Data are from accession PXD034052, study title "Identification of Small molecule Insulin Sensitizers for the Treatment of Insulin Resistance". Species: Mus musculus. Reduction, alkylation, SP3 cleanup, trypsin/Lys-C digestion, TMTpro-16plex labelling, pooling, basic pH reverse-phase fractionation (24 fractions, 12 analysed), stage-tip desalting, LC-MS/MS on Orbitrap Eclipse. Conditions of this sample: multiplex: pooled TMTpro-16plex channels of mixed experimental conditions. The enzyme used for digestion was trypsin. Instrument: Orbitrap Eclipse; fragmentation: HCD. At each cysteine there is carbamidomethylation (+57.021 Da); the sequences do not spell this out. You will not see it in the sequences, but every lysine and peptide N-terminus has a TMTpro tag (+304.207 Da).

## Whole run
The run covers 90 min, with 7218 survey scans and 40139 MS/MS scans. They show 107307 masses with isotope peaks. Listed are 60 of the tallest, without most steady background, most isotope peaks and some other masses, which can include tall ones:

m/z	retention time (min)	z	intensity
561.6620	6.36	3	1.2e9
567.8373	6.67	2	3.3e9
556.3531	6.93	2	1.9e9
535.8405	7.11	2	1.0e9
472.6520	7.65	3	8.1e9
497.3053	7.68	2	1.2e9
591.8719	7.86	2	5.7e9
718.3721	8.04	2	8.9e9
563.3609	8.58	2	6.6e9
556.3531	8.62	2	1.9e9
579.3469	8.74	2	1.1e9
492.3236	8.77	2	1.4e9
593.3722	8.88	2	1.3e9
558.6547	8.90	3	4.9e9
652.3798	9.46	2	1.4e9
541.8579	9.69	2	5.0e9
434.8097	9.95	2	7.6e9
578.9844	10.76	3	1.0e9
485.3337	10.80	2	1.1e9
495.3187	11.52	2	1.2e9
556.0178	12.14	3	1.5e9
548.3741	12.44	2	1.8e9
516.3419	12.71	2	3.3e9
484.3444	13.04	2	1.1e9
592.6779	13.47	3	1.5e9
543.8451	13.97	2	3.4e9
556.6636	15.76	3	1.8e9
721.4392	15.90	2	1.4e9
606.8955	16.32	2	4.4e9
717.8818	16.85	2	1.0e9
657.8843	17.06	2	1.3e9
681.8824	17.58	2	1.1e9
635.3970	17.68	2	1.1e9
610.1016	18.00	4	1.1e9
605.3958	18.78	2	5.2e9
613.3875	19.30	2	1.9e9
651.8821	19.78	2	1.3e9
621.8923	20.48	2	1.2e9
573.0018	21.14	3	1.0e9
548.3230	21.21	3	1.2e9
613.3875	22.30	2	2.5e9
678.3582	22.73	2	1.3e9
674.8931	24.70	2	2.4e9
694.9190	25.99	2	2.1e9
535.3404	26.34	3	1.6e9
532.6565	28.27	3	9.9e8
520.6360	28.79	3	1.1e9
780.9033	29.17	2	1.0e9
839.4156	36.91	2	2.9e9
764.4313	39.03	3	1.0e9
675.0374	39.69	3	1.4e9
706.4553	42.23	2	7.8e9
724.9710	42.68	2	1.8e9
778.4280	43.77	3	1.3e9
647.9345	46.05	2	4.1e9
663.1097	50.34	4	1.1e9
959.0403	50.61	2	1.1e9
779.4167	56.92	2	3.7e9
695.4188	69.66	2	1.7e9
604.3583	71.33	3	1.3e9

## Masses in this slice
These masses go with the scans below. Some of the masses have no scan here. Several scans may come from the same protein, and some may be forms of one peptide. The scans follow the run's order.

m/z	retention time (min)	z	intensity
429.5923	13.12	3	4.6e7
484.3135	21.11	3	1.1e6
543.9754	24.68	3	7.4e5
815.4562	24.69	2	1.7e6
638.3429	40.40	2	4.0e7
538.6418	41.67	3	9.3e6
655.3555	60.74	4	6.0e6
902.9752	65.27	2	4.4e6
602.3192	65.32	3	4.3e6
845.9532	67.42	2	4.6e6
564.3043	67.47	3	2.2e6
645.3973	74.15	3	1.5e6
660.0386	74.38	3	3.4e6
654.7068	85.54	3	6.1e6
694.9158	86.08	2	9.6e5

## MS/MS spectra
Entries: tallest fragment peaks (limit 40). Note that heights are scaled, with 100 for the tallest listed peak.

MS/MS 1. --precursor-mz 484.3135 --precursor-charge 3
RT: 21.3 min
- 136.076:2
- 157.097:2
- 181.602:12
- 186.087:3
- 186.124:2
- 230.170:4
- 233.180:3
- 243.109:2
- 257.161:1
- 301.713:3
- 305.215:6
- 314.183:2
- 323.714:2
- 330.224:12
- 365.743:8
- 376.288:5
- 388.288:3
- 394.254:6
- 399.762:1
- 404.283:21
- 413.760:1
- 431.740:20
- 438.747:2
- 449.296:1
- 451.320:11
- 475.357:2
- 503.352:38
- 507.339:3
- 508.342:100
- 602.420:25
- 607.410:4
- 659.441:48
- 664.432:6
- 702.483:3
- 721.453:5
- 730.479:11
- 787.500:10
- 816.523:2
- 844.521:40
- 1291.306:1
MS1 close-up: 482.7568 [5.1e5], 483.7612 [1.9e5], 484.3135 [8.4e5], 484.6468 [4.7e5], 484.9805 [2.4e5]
Matched peaks:
| m/z | ion |
|---|---|
| 157.10 | int(VG) |
| 186.09 | int(GAG) |
| 243.11 | int(GAGG) |
| 305.22 | tag ion |
| 376.29 | a1 |
| 404.28 | b1 |
| 451.32 | y1 |
| 475.36 | a2 |
| 503.35 | b2 |
| 508.34 | y2 |
| 602.42 | b3 |
| 607.41 | y3 |
| 659.44 | b4 |
| 664.43 | y4 |
| 702.48 | a5 |
| 721.45 | y5 |
| 730.48 | b5 |
| 787.50 | b6 |
| 816.52 | a7 |
| 844.52 | b7 |
Top candidate: VVVGAGGVGK
How sure: firm
Could also be: nothing close
Source protein: GTPase KRas (Kras, P32883) (or a close relative)

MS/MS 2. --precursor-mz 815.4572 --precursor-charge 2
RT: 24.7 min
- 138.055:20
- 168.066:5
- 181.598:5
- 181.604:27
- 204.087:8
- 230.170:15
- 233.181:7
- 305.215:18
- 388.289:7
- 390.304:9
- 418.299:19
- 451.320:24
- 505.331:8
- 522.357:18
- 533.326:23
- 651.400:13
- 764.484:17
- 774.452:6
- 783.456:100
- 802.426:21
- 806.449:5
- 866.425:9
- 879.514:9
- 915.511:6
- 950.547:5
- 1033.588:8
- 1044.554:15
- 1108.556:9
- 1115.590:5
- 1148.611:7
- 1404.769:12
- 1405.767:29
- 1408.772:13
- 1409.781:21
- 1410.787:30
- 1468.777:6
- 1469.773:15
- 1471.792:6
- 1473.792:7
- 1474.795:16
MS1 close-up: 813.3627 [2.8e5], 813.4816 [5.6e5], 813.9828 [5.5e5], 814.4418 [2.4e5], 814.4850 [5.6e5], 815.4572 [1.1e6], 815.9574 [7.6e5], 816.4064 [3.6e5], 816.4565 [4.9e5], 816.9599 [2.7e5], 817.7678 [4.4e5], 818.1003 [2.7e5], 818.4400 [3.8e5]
Matched peaks:
| m/z | ion |
|---|---|
| 305.22 | tag ion |
| 390.30 | a1 |
| 418.30 | b1 |
| 451.32 | y1 |
| 505.33 | a2 |
| 522.36 | y2 |
| 533.33 | b2 |
| 651.40 | y3 |
| 764.48 | y4 |
| 783.46 | parent-CH4SO++ |
| 802.43 | b5-CH4SO |
| 806.45 | parent-H2O++ |
| 866.43 | b5 |
| 879.51 | y5 |
| 915.51 | b6-CH4SO |
| 950.55 | y6 |
| 1033.59 | y7-CH4SO |
| 1044.55 | b7-CH4SO |
| 1108.56 | b7 |
| 1115.59 | b8-CH4SO |
| 1148.61 | y8-CH4SO |
Top candidate: LDM(+15.99)ADLEAK
How sure: firm
Could also be: nothing close
Source protein: 2-amino-3-ketobutyrate coenzyme A ligase, mitochondrial (Gcat, O88986)

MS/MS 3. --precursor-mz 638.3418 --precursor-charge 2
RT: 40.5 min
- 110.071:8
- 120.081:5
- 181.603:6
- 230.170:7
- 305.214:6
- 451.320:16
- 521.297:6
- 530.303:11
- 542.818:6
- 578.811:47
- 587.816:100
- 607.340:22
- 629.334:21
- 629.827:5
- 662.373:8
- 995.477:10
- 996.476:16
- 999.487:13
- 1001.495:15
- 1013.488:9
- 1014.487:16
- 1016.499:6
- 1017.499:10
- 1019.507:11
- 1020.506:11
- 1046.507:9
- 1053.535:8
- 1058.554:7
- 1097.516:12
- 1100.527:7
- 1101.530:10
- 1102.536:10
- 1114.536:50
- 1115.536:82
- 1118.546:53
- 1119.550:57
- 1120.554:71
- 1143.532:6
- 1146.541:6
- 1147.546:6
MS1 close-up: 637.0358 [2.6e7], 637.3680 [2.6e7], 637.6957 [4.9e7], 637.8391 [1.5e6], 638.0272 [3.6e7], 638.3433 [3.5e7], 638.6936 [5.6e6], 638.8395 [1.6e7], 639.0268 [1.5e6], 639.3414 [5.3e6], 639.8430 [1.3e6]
Matched peaks:
| m/z | ion |
|---|---|
| 305.21 | tag ion |
| 629.33 | parent-H2O++ |
| 629.83 | parent-NH3++ |
Top candidate: NSLLSLSDT with a sodium ion in place of a proton (+21.982 Da); the site is not settled
How sure: tentative
Could also be: nothing close
Source protein: Eukaryotic translation initiation factor 3 subunit M (Eif3m, Q99JX4), if the peptide is right

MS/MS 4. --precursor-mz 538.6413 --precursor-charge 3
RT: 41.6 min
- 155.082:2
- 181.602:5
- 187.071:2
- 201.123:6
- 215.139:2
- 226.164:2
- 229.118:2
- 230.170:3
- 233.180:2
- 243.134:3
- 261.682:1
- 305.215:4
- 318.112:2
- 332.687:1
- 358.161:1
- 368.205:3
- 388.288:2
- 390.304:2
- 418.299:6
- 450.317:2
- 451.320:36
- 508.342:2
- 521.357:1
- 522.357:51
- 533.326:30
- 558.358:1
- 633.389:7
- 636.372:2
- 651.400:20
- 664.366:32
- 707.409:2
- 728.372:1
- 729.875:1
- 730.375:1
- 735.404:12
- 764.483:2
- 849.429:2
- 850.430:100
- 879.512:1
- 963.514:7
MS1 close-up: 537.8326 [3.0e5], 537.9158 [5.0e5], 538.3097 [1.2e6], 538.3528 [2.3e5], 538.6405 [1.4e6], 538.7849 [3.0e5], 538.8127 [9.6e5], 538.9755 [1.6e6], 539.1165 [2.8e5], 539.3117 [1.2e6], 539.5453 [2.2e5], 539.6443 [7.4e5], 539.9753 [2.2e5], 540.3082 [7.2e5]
Relative to scan 2, this peptide measures about 16.00 Da lighter. Recurring here: that scan's b1, b2, y1, y2, y3, y4 and y5. Moved by the same mass: scan 2's b5 to 850.43.
Matched peaks:
| m/z | ion |
|---|---|
| 187.07 | int(AD) |
| 201.12 | int(DL-CO) |
| 215.14 | int(LE-CO) |
| 226.16 | y1++ |
| 229.12 | int(DL) |
| 243.13 | int(LE) |
| 261.68 | y2++ |
| 305.22 | tag ion |
| 318.11 | int(DMA) |
| 358.16 | int(DLE) |
| 390.30 | a1 |
| 418.30 | b1 |
| 451.32 | y1 |
| 522.36 | y2 |
| 533.33 | b2 |
| 633.39 | y3-H2O |
| 636.37 | a3 |
| 651.40 | y3 |
| 664.37 | b3 |
| 707.41 | a4 |
| 735.40 | b4 |
| 764.48 | y4 |
| 850.43 | b5 |
| 879.51 | y5 |
| 963.51 | b6 |
Top candidate: LDMADLEAK
How sure: firm
Could also be: nothing close
Source protein: 2-amino-3-ketobutyrate coenzyme A ligase, mitochondrial (Gcat, O88986)

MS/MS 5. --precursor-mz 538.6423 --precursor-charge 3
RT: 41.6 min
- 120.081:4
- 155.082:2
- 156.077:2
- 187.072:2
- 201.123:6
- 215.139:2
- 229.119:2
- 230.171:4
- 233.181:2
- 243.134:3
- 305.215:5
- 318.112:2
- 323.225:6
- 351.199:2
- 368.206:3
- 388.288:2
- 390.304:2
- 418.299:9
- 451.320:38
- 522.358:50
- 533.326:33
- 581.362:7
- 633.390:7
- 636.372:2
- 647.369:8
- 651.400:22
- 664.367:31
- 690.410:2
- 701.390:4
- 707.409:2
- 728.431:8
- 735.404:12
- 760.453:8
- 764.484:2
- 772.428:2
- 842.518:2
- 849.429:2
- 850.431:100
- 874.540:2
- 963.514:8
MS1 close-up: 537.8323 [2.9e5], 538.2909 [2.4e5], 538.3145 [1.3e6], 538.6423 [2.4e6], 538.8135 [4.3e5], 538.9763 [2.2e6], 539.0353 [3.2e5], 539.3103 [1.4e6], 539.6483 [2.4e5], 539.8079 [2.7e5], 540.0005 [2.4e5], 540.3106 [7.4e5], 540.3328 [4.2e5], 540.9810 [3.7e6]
Same precursor as scan 4 and at about the same time. Shared peaks include that scan's b3, b4, b5, b6, y1, y2, y3 and y4.
Matched peaks:
| m/z | ion |
|---|---|
| 187.07 | int(AD) |
| 201.12 | int(DL-CO) |
| 215.14 | int(LE-CO) |
| 229.12 | int(DL) |
| 243.13 | int(LE) |
| 305.22 | tag ion |
| 318.11 | int(DMA) |
| 390.30 | a1 |
| 418.30 | b1 |
| 451.32 | y1 |
| 522.36 | y2 |
| 533.33 | b2 |
| 633.39 | y3-H2O |
| 636.37 | a3 |
| 651.40 | y3 |
| 664.37 | b3 |
| 707.41 | a4 |
| 735.40 | b4 |
| 764.48 | y4 |
| 850.43 | b5 |
| 963.51 | b6 |
Top candidate: LDMADLEAK
How sure: firm
Could also be: nothing close
Source protein: 2-amino-3-ketobutyrate coenzyme A ligase, mitochondrial (Gcat, O88986)

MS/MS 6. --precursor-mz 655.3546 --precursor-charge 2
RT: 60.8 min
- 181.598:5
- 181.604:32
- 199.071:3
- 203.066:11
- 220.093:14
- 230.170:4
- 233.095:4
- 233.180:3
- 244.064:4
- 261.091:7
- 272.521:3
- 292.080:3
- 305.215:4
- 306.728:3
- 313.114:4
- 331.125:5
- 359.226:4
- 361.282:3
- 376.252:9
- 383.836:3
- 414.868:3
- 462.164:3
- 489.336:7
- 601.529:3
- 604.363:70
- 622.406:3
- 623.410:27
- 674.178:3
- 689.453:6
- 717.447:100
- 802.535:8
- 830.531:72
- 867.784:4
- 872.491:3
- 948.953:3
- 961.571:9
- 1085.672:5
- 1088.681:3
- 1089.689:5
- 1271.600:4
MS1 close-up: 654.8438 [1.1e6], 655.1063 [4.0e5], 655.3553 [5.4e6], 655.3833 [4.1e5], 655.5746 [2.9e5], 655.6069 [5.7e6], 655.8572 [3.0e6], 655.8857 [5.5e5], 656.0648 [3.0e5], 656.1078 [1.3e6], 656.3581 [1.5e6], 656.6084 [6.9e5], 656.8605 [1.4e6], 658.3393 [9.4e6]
Matched peaks:
| m/z | ion |
|---|---|
| 203.07 | y2-NH3 |
| 220.09 | y2 |
| 233.10 | int(ME-CO) |
| 261.09 | int(ME) |
| 305.22 | tag ion |
| 331.13 | y3-H2O |
| 376.25 | b1 |
| 462.16 | y4-H2O |
| 489.34 | b2 |
| 604.36 | b3 |
| 689.45 | a4 |
| 717.45 | b4 |
| 802.54 | a5 |
| 830.53 | b5 |
| 961.57 | b6 |
Top candidate: ALDLLMESN
How sure: firm
Could also be: nothing close
Source protein: 2-amino-3-ketobutyrate coenzyme A ligase, mitochondrial (Gcat, O88986)

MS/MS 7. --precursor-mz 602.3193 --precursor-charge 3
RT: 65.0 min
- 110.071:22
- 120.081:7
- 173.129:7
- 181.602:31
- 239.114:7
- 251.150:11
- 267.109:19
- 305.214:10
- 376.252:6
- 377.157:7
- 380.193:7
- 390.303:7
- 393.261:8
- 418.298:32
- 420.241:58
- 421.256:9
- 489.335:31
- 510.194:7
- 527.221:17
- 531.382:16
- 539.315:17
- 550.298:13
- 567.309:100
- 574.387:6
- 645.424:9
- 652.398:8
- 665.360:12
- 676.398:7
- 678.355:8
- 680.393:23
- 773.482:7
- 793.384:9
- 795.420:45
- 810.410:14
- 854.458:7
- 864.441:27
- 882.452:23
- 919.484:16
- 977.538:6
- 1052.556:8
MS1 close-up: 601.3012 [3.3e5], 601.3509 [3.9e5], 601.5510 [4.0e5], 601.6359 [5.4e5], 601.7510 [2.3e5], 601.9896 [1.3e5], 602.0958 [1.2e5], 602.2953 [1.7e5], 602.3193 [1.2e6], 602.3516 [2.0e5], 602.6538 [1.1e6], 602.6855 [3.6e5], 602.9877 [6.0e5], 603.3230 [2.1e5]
Matched peaks:
| m/z | ion |
|---|---|
| 110.07 | Imm-H |
| 120.08 | Imm-F |
| 239.11 | int(HE-CO) |
| 251.15 | int(LH) |
| 267.11 | int(HE) |
| 305.21 | tag ion |
| 380.19 | int(LHE) |
| 420.24 | b1 |
| 421.26 | int(GLLH) |
| 510.19 | y4-NH3 |
| 527.22 | y4 |
| 539.32 | a2 |
| 567.31 | b2 |
| 652.40 | a3 |
| 680.39 | b3 |
| 793.38 | y7-NH3 |
| 795.42 | b4 |
| 810.41 | y7 |
| 854.46 | a5 |
| 864.44 | b5-H2O |
| 882.45 | b5 |
| 1052.56 | b7 |
Top candidate: DFIDSLGLLHEQN
How sure: firm
Could also be: nothing close
Source protein: Eukaryotic translation initiation factor 3 subunit M (Eif3m, Q99JX4)

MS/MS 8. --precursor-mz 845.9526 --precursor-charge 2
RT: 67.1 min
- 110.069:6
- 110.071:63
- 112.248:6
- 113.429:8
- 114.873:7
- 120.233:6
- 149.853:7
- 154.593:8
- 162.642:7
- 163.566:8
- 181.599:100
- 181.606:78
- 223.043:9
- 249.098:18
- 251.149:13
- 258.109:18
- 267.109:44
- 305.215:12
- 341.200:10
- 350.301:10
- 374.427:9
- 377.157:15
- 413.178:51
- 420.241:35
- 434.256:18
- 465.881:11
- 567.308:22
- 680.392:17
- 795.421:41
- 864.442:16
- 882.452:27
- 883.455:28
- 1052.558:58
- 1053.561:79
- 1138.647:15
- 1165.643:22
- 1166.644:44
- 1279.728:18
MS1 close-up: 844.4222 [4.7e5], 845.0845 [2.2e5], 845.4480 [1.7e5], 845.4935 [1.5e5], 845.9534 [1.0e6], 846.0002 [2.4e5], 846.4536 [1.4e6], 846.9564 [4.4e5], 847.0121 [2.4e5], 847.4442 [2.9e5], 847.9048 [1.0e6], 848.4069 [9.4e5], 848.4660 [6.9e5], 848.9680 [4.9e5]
Compared with scan 7, this peptide measures about 114.05 Da lighter. Shared peaks include scan 7's b1, b2, b3, b4, b5 and b7. Moved by the same mass: scan 7's y4 to 413.18 (y3 here).
Matched peaks:
| m/z | ion |
|---|---|
| 110.07 | Imm-H |
| 258.11 | y2-H2O |
| 305.22 | tag ion |
| 413.18 | y3 |
| 420.24 | b1 |
| 567.31 | b2 |
| 680.39 | b3 |
| 795.42 | b4 |
| 864.44 | b5-H2O |
| 882.45 | b5 |
| 883.46 | b5 13C |
| 1052.56 | b7 |
| 1165.64 | b8 |
Top candidate: DFIDSLGLLHEQ
How sure: firm
Could also be: nothing close
Source protein: Eukaryotic translation initiation factor 3 subunit M (Eif3m, Q99JX4)

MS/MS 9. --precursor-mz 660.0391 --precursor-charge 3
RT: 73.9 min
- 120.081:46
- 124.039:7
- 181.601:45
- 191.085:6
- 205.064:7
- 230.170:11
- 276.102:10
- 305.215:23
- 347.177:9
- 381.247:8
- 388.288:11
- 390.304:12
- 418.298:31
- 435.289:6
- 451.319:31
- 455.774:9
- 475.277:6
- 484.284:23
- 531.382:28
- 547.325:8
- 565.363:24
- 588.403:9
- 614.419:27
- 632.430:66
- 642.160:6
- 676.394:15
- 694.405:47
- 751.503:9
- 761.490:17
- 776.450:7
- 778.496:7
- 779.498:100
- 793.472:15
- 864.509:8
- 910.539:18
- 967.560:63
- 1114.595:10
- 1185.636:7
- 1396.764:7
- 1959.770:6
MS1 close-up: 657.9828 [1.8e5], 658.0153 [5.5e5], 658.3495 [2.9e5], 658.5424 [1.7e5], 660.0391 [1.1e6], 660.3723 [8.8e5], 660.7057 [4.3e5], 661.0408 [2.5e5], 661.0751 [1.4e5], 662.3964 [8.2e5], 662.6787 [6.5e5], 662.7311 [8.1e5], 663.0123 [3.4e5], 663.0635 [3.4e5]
Matched peaks:
| m/z | ion |
|---|---|
| 120.08 | Imm-F |
| 205.06 | int(GM(+15.99)) |
| 276.10 | int(GM(+15.99)A) |
| 305.22 | tag ion |
| 390.30 | a1 |
| 418.30 | b1 |
| 451.32 | y1 |
| 531.38 | b2 |
| 565.36 | y2 |
| 614.42 | b3-H2O |
| 632.43 | b3 |
| 676.39 | y3-H2O |
| 694.41 | y3 |
| 751.50 | a4 |
| 761.49 | b4-H2O |
| 776.45 | y4-NH3 |
| 779.50 | b4 |
| 793.47 | y4 |
| 864.51 | y5 |
| 910.54 | b5 |
| 967.56 | b6 |
| 1114.60 | b7 |
| 1185.64 | b8 |
Top candidate: LLTFMGM(+15.99)AVENK
How sure: firm
Could also be: nothing close
Source protein: Eukaryotic translation initiation factor 3 subunit M (Eif3m, Q99JX4)

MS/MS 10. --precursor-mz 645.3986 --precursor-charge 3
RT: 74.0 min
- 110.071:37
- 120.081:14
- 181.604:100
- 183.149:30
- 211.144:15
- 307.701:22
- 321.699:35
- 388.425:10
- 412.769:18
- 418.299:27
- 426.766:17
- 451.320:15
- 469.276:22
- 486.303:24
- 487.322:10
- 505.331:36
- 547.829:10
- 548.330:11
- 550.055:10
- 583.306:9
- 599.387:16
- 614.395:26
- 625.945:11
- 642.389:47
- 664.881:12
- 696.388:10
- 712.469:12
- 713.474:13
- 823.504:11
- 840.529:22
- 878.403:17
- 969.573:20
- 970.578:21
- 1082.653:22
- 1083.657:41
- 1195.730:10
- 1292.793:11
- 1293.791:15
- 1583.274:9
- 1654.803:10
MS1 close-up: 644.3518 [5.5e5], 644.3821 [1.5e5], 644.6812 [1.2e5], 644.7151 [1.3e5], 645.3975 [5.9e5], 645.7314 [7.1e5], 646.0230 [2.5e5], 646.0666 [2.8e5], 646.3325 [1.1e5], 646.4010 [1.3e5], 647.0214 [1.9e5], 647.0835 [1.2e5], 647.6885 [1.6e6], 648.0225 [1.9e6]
Matched peaks:
| m/z | ion |
|---|---|
| 110.07 | Imm-H |
| 183.15 | int(PL-CO) |
| 211.14 | int(PL) |
| 321.70 | b3++ |
| 418.30 | b1 |
| 426.77 | b5++ |
| 469.28 | y4-NH3 |
| 486.30 | y4 |
| 487.32 | b2-H2O |
| 505.33 | b2 |
| 547.83 | b7++ |
| 548.33 | b7++ 13C |
| 599.39 | y5 |
| 614.40 | a3 |
| 642.39 | b3 |
| 712.47 | y6 |
| 823.50 | y7-NH3 |
| 840.53 | y7 |
| 969.57 | y8 |
| 970.58 | y8 13C |
| 1082.65 | y9 |
| 1195.73 | y10 |
| 1292.79 | y11 |
| 1293.79 | y11 13C |
Top candidate: LSHPLLEQLLPTLR
How sure: firm
Could also be: nothing close
Source protein: Condensin-2 complex subunit G2 (Ncapg2, Q6DFV1)

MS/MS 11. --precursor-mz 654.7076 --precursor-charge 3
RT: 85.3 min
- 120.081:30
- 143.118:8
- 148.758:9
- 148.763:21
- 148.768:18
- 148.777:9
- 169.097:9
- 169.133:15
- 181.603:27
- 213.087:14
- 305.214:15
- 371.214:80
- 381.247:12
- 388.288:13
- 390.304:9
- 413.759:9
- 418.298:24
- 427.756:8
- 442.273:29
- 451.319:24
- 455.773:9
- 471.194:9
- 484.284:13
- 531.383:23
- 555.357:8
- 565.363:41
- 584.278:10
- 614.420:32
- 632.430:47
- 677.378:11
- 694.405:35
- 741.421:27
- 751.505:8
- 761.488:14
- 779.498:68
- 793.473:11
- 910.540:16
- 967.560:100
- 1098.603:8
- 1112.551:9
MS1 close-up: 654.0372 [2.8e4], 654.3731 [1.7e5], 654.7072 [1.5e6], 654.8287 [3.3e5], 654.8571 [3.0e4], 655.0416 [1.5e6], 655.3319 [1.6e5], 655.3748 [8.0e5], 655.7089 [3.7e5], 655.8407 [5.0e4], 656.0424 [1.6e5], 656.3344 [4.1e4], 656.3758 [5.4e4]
Against scan 9, this peptide measures about 15.99 Da lighter. The peaks in common include scan 9's b3, b4, b5, b6, y1, y2, y3 and y4. Shifted by that mass: that scan's b7 to 1098.60.
Matched peaks:
| m/z | ion |
|---|---|
| 120.08 | Imm-F |
| 305.21 | tag ion |
| 390.30 | a1 |
| 418.30 | b1 |
| 451.32 | y1 |
| 531.38 | b2 |
| 565.36 | y2 |
| 614.42 | b3-H2O |
| 632.43 | b3 |
| 677.38 | y3-NH3 |
| 694.41 | y3 |
| 751.51 | a4 |
| 761.49 | b4-H2O |
| 779.50 | b4 |
| 793.47 | y4 |
| 910.54 | b5 |
| 967.56 | b6 |
| 1098.60 | b7 |
Top candidate: LLTFMGMAVENK
How sure: firm
Could also be: nothing close
Source protein: Eukaryotic translation initiation factor 3 subunit M (Eif3m, Q99JX4)

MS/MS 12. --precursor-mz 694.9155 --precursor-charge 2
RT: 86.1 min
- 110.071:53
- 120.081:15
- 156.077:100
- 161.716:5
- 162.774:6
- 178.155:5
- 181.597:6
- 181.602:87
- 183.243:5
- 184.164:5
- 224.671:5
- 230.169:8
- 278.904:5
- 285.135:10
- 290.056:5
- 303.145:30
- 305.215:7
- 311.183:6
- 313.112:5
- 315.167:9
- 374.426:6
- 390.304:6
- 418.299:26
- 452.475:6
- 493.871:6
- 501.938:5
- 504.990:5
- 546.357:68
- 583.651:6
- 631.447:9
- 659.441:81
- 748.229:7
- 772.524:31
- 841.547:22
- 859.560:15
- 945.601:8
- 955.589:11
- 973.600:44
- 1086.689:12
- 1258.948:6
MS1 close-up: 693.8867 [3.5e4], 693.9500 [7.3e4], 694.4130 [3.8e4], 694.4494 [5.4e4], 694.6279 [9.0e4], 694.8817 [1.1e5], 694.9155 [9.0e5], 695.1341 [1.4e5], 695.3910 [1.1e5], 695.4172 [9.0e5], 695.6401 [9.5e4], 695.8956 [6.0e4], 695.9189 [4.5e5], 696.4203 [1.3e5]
Matched peaks:
| m/z | ion |
|---|---|
| 110.07 | Imm-H |
| 120.08 | Imm-F |
| 156.08 | y1 |
| 285.14 | y2-H2O |
| 303.15 | y2 |
| 305.22 | tag ion |
| 315.17 | int(LSN) |
| 390.30 | a1 |
| 418.30 | b1 |
| 546.36 | b2 |
| 631.45 | a3 |
| 659.44 | b3 |
| 772.52 | b4 |
| 841.55 | b5-H2O |
| 859.56 | b5 |
| 945.60 | a6 |
| 955.59 | b6-H2O |
| 973.60 | b6 |
| 1086.69 | b7 |
Top candidate: LQLLSNLFH
How sure: firm
Could also be: nothing close
Source protein: Eukaryotic translation initiation factor 3 subunit M (Eif3m, Q99JX4)

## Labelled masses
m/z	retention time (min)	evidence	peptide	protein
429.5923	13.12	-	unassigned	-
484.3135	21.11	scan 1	VVVGAGGVGK	Kras (or a close relative)
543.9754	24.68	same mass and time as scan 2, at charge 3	LDM(+15.99)ADLEAK	Gcat
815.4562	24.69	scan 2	LDM(+15.99)ADLEAK	Gcat
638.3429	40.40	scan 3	NSLLSLSDT and a sodium ion in place of a proton (+21.982 Da), position not fixed by the fragments (only a guess)	Eif3m, if the peptide is right
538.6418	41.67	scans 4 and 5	LDMADLEAK	Gcat
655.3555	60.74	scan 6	ALDLLMESN	Gcat
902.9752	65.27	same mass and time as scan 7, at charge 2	DFIDSLGLLHEQN	Eif3m
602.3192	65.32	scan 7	DFIDSLGLLHEQN	Eif3m
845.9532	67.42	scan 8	DFIDSLGLLHEQ	Eif3m
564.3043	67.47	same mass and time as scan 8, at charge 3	DFIDSLGLLHEQ	Eif3m
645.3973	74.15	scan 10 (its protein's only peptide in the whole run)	LSHPLLEQLLPTLR	Ncapg2 (rests on one peptide)
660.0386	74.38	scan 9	LLTFMGM(+15.99)AVENK	Eif3m
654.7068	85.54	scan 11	LLTFMGMAVENK	Eif3m
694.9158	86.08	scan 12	LQLLSNLFH	Eif3m

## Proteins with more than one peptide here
- Scans 2, 4, 5 and 6: 2 peptides of 2-amino-3-ketobutyrate coenzyme A ligase, mitochondrial (Gcat, O88986). These scans cover residues 176-184 and 306-314 of its 416 residues.
- Scans 7, 8, 9, 11 and 12: 4 peptides of Eukaryotic translation initiation factor 3 subunit M (Eif3m, Q99JX4). These scans cover residues 103-111, 261-273 and 279-290 of its 374 residues. Scan 3 may belong here too.